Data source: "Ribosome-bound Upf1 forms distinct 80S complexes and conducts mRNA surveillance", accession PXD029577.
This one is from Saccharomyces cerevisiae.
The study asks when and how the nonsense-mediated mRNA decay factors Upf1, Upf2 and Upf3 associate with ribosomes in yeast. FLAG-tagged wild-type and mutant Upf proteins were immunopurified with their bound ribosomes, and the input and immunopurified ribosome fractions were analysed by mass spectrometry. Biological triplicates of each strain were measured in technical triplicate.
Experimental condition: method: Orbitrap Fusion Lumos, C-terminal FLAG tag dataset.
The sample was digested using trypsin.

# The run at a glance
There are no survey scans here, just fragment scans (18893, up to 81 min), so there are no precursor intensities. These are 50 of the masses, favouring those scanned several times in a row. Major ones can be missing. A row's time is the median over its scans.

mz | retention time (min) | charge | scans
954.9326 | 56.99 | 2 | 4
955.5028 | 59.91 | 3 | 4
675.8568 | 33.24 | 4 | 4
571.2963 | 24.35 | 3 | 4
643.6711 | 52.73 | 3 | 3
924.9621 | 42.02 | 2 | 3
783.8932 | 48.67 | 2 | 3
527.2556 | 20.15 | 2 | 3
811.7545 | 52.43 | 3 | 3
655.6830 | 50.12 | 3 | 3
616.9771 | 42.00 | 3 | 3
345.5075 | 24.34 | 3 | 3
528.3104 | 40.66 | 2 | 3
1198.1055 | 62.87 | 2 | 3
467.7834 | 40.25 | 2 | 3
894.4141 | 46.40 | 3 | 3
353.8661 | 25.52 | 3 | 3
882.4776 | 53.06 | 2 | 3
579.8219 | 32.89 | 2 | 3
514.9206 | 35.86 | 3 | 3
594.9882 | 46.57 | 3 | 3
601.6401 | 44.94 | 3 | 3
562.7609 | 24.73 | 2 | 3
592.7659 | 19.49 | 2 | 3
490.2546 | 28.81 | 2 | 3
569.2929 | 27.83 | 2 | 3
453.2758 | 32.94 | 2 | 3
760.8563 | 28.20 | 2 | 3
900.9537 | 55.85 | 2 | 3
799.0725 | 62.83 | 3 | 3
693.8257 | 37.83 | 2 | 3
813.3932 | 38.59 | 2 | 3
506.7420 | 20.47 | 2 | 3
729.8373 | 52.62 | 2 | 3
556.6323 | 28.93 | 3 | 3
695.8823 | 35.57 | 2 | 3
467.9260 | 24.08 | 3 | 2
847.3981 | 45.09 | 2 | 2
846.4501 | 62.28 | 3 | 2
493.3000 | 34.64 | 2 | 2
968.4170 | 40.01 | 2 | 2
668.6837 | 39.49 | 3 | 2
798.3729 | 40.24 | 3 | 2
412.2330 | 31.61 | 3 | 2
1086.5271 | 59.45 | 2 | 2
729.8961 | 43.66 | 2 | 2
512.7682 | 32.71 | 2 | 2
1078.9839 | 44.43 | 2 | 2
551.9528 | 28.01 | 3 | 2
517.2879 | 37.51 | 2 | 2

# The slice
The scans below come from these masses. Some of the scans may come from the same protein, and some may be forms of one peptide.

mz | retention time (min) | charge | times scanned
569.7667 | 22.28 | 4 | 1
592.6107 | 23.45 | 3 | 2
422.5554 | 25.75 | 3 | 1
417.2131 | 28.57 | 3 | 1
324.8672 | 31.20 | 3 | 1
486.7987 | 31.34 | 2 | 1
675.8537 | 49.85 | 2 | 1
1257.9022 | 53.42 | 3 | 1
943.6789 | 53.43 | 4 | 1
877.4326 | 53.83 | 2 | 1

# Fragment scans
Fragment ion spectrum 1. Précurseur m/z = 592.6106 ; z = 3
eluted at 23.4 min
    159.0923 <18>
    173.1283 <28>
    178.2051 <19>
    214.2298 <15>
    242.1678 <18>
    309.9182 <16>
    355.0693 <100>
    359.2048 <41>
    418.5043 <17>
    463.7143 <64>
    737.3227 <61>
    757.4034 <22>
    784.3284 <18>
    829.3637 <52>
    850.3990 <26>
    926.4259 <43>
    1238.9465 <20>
Sequence: GHIGDQELPPEEDPSR
Match confidence: strong
Protein: Partitioning protein REP1 (REP1, P03871)
Matched peaks: 359.2048 [y3] | 463.7143 [y8(2+)] | 737.3227 [b7] | 829.3637 [y7] | 850.3990 [b8] | 926.4259 [y8]

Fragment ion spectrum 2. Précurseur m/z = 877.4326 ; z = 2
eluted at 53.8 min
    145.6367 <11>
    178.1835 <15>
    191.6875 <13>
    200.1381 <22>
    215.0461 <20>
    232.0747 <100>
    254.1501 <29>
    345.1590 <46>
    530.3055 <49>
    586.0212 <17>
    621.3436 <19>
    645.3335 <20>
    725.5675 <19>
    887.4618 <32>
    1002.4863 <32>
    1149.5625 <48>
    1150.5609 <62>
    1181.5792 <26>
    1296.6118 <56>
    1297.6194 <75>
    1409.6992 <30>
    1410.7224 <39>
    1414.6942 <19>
Sequence: AC(cam)IIFFDEIDAVGGAR
Match confidence: very strong
Protein: 26S proteasome regulatory subunit 7 homolog (RPT1, P33299)
Matched peaks: 232.0747 [b2] | 345.1590 [b3] | 530.3055 [y6] | 645.3335 [y7] | 887.4618 [y9] | 1002.4863 [y10] | 1149.5625 [y11] | 1150.5609 [y11 isotope] | 1296.6118 [y12] | 1297.6194 [y12 isotope] | 1409.6992 [y13]

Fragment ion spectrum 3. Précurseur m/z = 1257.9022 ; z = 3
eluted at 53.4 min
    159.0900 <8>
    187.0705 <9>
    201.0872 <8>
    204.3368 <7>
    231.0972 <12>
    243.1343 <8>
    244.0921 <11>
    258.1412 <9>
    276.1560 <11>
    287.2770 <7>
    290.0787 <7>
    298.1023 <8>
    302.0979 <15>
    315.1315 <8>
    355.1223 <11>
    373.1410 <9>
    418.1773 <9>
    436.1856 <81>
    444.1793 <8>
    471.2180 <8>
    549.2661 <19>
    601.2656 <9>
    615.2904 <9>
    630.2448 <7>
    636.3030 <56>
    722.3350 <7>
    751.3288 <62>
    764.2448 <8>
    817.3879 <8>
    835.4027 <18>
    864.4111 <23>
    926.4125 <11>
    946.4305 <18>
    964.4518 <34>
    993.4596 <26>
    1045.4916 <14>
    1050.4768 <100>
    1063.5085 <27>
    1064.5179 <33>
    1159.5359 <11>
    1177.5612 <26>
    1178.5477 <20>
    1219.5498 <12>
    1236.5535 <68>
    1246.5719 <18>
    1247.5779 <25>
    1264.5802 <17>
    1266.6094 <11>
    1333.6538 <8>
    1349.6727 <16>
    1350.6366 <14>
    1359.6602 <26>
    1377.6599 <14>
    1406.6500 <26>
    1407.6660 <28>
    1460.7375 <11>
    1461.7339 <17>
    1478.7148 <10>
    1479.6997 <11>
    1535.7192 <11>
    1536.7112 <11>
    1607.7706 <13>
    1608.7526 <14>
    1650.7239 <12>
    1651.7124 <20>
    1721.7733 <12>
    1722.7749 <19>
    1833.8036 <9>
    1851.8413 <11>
Sequence: ELNNVQHEVNSLTEQDAEADEGLWGEIDSLC(cam)EK
Match confidence: very strong
Protein: Partitioning protein REP1 (REP1, P03871)
Matched peaks: 159.0900 [imm(W)] | 187.0705 [internal DA] | 201.0872 [internal AE] | 231.0972 [internal TE] | 243.1343 [b2] | 244.0921 [internal QD] | 258.1412 [y2-18] | 276.1560 [y2] | 290.0787 [internal C(cam)E] | 302.0979 [internal DEG] | 315.1315 [internal QDA] | 418.1773 [y3-18] | 436.1856 [y3] | 471.2180 [b4] | 549.2661 [y4] | 636.3030 [y5] | 751.3288 [y6] | 817.3879 [b7-18] | 835.4027 [b7] | 864.4111 [y7] | 946.4305 [b8-18] | 964.4518 [b8] | 993.4596 [y8] | 1045.4916 [b9-18] | 1050.4768 [y9] | 1063.5085 [b9] | 1064.5179 [b9 isotope] | 1159.5359 [b10-18] | 1177.5612 [b10] | 1219.5498 [y10-17] | 1236.5535 [y10] | 1246.5719 [b11-18] | 1247.5779 [b11-17] | 1264.5802 [b11] | 1349.6727 [a12] | 1359.6602 [b12-18] | 1377.6599 [b12] | 1406.6500 [y12] | 1460.7375 [b13-18] | 1461.7339 [b13-18 isotope] | 1478.7148 [b13] | 1535.7192 [y13] | 1536.7112 [y13 isotope] | 1607.7706 [b14] | 1650.7239 [y14] | 1721.7733 [y15] | 1722.7749 [y15 isotope] | 1833.8036 [b16-17]

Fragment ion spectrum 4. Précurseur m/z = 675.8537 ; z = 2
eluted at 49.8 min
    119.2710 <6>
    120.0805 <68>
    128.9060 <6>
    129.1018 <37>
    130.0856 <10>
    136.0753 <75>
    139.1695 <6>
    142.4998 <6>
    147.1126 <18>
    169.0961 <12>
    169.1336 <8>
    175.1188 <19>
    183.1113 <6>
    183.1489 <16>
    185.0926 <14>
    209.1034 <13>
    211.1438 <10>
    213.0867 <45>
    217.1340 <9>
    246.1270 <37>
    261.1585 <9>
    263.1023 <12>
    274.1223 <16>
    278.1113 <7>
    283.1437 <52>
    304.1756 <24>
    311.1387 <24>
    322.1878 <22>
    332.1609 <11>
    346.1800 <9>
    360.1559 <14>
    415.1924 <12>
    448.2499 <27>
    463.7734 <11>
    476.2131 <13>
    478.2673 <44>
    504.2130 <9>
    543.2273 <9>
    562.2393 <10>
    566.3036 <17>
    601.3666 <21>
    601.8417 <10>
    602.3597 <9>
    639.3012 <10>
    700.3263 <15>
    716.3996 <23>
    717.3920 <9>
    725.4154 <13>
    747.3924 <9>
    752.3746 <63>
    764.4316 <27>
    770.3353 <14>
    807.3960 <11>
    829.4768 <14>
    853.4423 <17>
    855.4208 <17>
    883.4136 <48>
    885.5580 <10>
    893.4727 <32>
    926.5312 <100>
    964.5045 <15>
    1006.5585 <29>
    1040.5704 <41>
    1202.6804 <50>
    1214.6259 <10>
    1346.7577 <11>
Sequence: FYNPLDEALLR
Match confidence: very strong
Protein: Target of rapamycin complex 1 subunit TCO89 (TCO89, Q08921)
Matched peaks: 120.0805 [imm(F)] | 136.0753 [imm(Y)] | 175.1188 [y1] | 283.1437 [a2] | 311.1387 [b2] | 463.7734 [y8(2+)] | 601.3666 [y5] | 716.3996 [y6] | 829.4768 [y7] | 926.5312 [y8] | 1040.5704 [y9]

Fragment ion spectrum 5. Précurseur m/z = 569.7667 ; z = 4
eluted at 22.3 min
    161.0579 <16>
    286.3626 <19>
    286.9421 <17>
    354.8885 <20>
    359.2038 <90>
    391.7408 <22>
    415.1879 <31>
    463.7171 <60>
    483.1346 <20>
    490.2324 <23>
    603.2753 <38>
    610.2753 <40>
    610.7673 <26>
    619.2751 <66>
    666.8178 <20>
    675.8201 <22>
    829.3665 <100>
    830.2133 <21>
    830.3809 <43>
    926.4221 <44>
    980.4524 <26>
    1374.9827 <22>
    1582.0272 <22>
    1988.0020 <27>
Relative to scan 1, the neutral mass is about 500.23 Da heavier. Recurring here: scan 1's y3, y7, y8 and y8(2+).
Sequence: EQDKGHIGDQELPPEEDPSR
Match confidence: strong
Protein: Partitioning protein REP1 (REP1, P03871)
Matched peaks: 359.2038 [y3] | 415.1879 [y7(2+)] | 463.7171 [y8(2+)] | 603.2753 [y5] | 610.2753 [b11-18(2+)] | 610.7673 [b11-17(2+)] | 619.2751 [b11(2+)] | 666.8178 [b12-18(2+)] | 675.8201 [b12(2+)] | 829.3665 [y7] | 926.4221 [y8] | 980.4524 [b9]

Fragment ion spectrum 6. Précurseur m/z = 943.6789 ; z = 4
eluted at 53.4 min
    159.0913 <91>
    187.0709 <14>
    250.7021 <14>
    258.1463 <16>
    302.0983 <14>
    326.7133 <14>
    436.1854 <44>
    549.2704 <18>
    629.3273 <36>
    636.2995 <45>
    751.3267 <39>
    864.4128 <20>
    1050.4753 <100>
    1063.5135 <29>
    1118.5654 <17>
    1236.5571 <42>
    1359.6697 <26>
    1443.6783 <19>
Same neutral mass as scan 3, in a different charge state and at about the same time. Shared peaks include that scan's b9, y3, y4, y5, y6, y7, y9 and y10.
Sequence: ELNNVQHEVNSLTEQDAEADEGLWGEIDSLC(cam)EK
Match confidence: strong
Protein: Partitioning protein REP1 (REP1, P03871)
Matched peaks: 159.0913 [imm(W)] | 187.0709 [internal DA] | 258.1463 [y2-18] | 302.0983 [internal DEG] | 436.1854 [y3] | 549.2704 [y4] | 636.2995 [y5] | 751.3267 [y6] | 864.4128 [y7] | 1050.4753 [y9] | 1063.5135 [b9] | 1236.5571 [y10] | 1359.6697 [b12-18]

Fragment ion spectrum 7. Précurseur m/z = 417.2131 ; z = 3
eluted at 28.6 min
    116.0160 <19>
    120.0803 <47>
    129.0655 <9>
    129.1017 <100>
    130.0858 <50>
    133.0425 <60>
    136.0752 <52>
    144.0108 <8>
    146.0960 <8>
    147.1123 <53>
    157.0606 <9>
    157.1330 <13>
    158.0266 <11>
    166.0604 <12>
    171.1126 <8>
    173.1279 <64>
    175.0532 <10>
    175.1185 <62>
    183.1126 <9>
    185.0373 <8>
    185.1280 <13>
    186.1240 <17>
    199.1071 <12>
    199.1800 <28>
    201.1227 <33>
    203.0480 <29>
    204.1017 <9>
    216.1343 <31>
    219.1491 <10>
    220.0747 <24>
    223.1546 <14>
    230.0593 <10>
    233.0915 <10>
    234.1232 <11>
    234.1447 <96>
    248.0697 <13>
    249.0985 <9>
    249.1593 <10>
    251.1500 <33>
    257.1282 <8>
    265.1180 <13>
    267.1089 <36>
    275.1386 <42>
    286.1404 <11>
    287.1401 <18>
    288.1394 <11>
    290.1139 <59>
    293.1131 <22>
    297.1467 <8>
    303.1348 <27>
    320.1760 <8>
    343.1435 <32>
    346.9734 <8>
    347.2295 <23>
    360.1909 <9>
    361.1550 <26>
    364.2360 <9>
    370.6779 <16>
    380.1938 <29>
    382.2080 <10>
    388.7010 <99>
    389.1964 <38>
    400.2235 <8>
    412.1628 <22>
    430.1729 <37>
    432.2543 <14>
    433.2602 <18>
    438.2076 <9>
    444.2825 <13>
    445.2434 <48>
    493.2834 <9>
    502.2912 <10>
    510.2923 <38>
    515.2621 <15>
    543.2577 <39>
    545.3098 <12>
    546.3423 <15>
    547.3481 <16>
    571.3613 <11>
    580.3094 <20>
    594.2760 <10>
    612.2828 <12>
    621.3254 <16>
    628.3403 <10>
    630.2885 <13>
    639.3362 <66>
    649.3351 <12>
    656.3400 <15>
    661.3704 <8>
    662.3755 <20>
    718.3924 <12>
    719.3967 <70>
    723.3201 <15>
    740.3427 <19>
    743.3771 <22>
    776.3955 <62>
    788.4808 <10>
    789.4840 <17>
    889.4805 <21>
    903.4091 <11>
Sequence: C(cam)SIIHEYISK
Match confidence: very strong
Protein: Partitioning protein REP1 (REP1, P03871)
Matched peaks: 129.1017 [y1-18] | 130.0858 [y1-17] | 133.0425 [a1] | 136.0752 [imm(Y)] | 147.1123 [y1] | 173.1279 [internal SI-28] | 183.1126 [internal SI-18] | 201.1227 [internal SI] | 216.1343 [y2-18] | 220.0747 [a2] | 223.1546 [internal IH-28] | 230.0593 [b2-18] | 234.1447 [y2] | 248.0697 [b2] | 249.0985 [internal HE-18] | 251.1500 [internal IH] | 265.1180 [internal EY-28] | 267.1089 [internal HE] | 293.1131 [internal EY] | 297.1467 [b5-18(2+)] | 320.1760 [y5(2+)] | 343.1435 [b3-18] | 347.2295 [y3] | 361.1550 [b3] | 364.2360 [internal IIH] | 370.6779 [b6(2+)] | 380.1938 [y6-17(2+)] | 388.7010 [y6(2+)] | 412.1628 [internal HEY-18] | 430.1729 [internal HEY] | 445.2434 [y7(2+)] | 510.2923 [y4] | 543.2577 [b9-18(2+)] | 621.3254 [y5-18] | 639.3362 [y5] | 740.3427 [b6] | 776.3955 [y6] | 889.4805 [y7] | 903.4091 [b7]

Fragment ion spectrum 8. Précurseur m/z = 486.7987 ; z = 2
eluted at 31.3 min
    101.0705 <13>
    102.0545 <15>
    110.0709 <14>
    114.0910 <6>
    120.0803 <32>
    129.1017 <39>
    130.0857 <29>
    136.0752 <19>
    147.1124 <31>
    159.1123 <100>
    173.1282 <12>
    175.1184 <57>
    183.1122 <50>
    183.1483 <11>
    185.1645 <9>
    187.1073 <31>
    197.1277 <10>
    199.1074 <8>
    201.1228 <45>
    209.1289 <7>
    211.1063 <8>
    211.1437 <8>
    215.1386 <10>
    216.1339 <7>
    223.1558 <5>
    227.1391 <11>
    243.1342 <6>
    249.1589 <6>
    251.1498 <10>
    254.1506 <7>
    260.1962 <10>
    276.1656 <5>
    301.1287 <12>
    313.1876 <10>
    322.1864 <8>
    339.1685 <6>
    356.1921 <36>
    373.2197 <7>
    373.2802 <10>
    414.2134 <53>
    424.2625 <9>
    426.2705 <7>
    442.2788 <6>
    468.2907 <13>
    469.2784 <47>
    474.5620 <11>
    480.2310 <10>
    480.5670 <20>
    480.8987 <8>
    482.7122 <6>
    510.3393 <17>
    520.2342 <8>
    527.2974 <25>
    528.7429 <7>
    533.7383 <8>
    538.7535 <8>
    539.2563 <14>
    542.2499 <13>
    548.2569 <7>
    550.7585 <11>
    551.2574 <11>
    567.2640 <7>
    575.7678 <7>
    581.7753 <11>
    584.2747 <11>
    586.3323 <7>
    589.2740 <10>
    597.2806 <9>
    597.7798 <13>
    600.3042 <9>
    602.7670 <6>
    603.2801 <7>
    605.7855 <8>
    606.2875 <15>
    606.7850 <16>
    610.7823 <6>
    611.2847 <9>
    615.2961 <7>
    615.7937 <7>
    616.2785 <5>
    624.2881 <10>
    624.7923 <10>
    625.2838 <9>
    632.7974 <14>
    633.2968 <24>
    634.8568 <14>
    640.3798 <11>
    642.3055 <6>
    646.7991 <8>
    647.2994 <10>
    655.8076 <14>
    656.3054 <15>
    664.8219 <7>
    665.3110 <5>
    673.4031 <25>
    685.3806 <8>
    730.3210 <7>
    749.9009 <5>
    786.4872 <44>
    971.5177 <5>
Sequence: SVLYHILK
Match confidence: very strong
Protein: Partitioning protein REP1 (REP1, P03871)
Matched peaks: 110.0709 [imm(H)] | 129.1017 [y1-18] | 130.0857 [y1-17] | 136.0752 [imm(Y)] | 147.1124 [y1] | 159.1123 [a2] | 187.1073 [b2] | 260.1962 [y2] | 373.2802 [y3] | 414.2134 [internal LYH] | 510.3393 [y4] | 527.2974 [internal LYHI] | 673.4031 [y5] | 786.4872 [y6]

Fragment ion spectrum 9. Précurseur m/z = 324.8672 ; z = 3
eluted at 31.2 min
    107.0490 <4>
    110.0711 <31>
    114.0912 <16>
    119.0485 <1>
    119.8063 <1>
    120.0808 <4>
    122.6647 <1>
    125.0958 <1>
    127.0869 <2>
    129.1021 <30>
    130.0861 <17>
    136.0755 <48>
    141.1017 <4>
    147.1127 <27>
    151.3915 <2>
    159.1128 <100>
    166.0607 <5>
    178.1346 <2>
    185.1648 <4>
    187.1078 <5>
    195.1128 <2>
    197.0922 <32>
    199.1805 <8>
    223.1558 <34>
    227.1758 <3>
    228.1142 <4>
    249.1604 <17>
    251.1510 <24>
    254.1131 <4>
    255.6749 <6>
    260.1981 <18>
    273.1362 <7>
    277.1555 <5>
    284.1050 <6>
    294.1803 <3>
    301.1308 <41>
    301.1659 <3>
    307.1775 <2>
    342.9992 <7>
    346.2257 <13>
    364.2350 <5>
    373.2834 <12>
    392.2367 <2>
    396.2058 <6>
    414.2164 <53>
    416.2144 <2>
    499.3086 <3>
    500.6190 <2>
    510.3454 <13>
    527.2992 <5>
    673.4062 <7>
The same neutral mass as scan 8, in a different charge state and at about the same time. Shared peaks include that scan's b2, y1, y2, y3, y4 and y5.
Sequence: SVLYHILK
Match confidence: very strong
Protein: Partitioning protein REP1 (REP1, P03871)
Matched peaks: 110.0711 [imm(H)] | 129.1021 [y1-18] | 130.0861 [y1-17] | 136.0755 [imm(Y)] | 147.1127 [y1] | 159.1128 [a2] | 187.1078 [b2] | 199.1805 [internal IL-28] | 223.1558 [internal HI-28] | 227.1758 [internal IL] | 249.1604 [internal LY-28] | 251.1510 [internal HI] | 255.6749 [y4(2+)] | 260.1981 [y2] | 273.1362 [internal YH-28] | 277.1555 [internal LY] | 301.1308 [internal YH] | 364.2350 [internal HIL] | 373.2834 [y3] | 414.2164 [internal LYH] | 510.3454 [y4] | 527.2992 [internal LYHI] | 673.4062 [y5]

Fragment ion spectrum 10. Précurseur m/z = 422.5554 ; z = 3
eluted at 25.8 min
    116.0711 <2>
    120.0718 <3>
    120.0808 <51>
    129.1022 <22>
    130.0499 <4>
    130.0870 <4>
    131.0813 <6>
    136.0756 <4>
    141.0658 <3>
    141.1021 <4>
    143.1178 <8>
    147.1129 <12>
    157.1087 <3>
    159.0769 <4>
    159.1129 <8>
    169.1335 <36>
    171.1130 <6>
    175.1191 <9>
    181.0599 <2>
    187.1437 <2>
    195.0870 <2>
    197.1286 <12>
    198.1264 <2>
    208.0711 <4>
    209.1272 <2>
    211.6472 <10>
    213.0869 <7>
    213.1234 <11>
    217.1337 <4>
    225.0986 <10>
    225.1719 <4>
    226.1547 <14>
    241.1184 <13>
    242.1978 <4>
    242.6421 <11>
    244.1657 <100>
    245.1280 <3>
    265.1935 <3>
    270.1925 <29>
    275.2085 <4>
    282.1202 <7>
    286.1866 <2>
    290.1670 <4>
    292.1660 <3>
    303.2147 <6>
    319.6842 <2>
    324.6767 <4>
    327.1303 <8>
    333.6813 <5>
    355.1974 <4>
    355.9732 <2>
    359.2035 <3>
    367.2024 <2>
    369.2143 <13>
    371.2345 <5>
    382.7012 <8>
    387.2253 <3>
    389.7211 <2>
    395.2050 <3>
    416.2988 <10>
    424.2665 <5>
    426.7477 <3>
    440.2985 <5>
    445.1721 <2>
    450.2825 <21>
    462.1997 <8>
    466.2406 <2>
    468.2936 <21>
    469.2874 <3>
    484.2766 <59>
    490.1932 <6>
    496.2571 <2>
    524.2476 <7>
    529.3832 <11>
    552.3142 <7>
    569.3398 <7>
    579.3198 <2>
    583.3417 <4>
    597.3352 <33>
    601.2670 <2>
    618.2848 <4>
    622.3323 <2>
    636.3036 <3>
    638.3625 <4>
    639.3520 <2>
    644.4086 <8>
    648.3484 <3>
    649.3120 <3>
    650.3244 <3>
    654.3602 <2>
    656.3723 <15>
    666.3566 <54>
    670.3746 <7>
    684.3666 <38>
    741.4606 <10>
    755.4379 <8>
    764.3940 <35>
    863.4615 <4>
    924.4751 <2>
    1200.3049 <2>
Sequence: GTFPVPDNYKK
Match confidence: very strong
Protein: Partitioning protein REP1 (REP1, P03871)
Matched peaks: 120.0808 [imm(F)] | 129.1022 [y1-18] | 130.0870 [y1-17] | 131.0813 [a2] | 136.0756 [imm(Y)] | 141.0658 [b2-18] | 147.1129 [y1] | 159.0769 [b2] | 275.2085 [y2] | 382.7012 [y6(2+)] | 552.3142 [y4] | 764.3940 [y6] | 863.4615 [y7]
Probably co-isolated: SHGLEPDLLKR/3 at m/z 422.24, with 175.1191 [y1] | 225.0986 [b2] | 282.1202 [b3] | 303.2147 [y2] | 395.2050 [b4] | 416.2988 [y3] | 524.2476 [b5] | 529.3832 [y4] | 644.4086 [y5] | 741.4606 [y6]

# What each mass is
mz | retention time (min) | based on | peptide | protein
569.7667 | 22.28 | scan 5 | EQDKGHIGDQELPPEEDPSR | REP1
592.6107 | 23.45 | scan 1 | GHIGDQELPPEEDPSR | REP1
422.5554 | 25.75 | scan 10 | GTFPVPDNYKK | REP1
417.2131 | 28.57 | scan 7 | C(cam)SIIHEYISK | REP1
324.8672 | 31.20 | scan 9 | SVLYHILK | REP1
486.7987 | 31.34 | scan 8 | SVLYHILK | REP1
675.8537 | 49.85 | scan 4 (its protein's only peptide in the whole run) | FYNPLDEALLR | TCO89 (rests on one peptide)
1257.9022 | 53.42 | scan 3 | ELNNVQHEVNSLTEQDAEADEGLWGEIDSLC(cam)EK | REP1
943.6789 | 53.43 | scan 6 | ELNNVQHEVNSLTEQDAEADEGLWGEIDSLC(cam)EK | REP1
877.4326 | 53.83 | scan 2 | AC(cam)IIFFDEIDAVGGAR | RPT1

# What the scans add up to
- Scans 1, 3, 5, 6, 7, 8, 9 and 10: 6 peptides of Partitioning protein REP1 (REP1, P03871). These scans cover residues 35-45, 195-204, 209-261 and 298-305 of its 373 residues.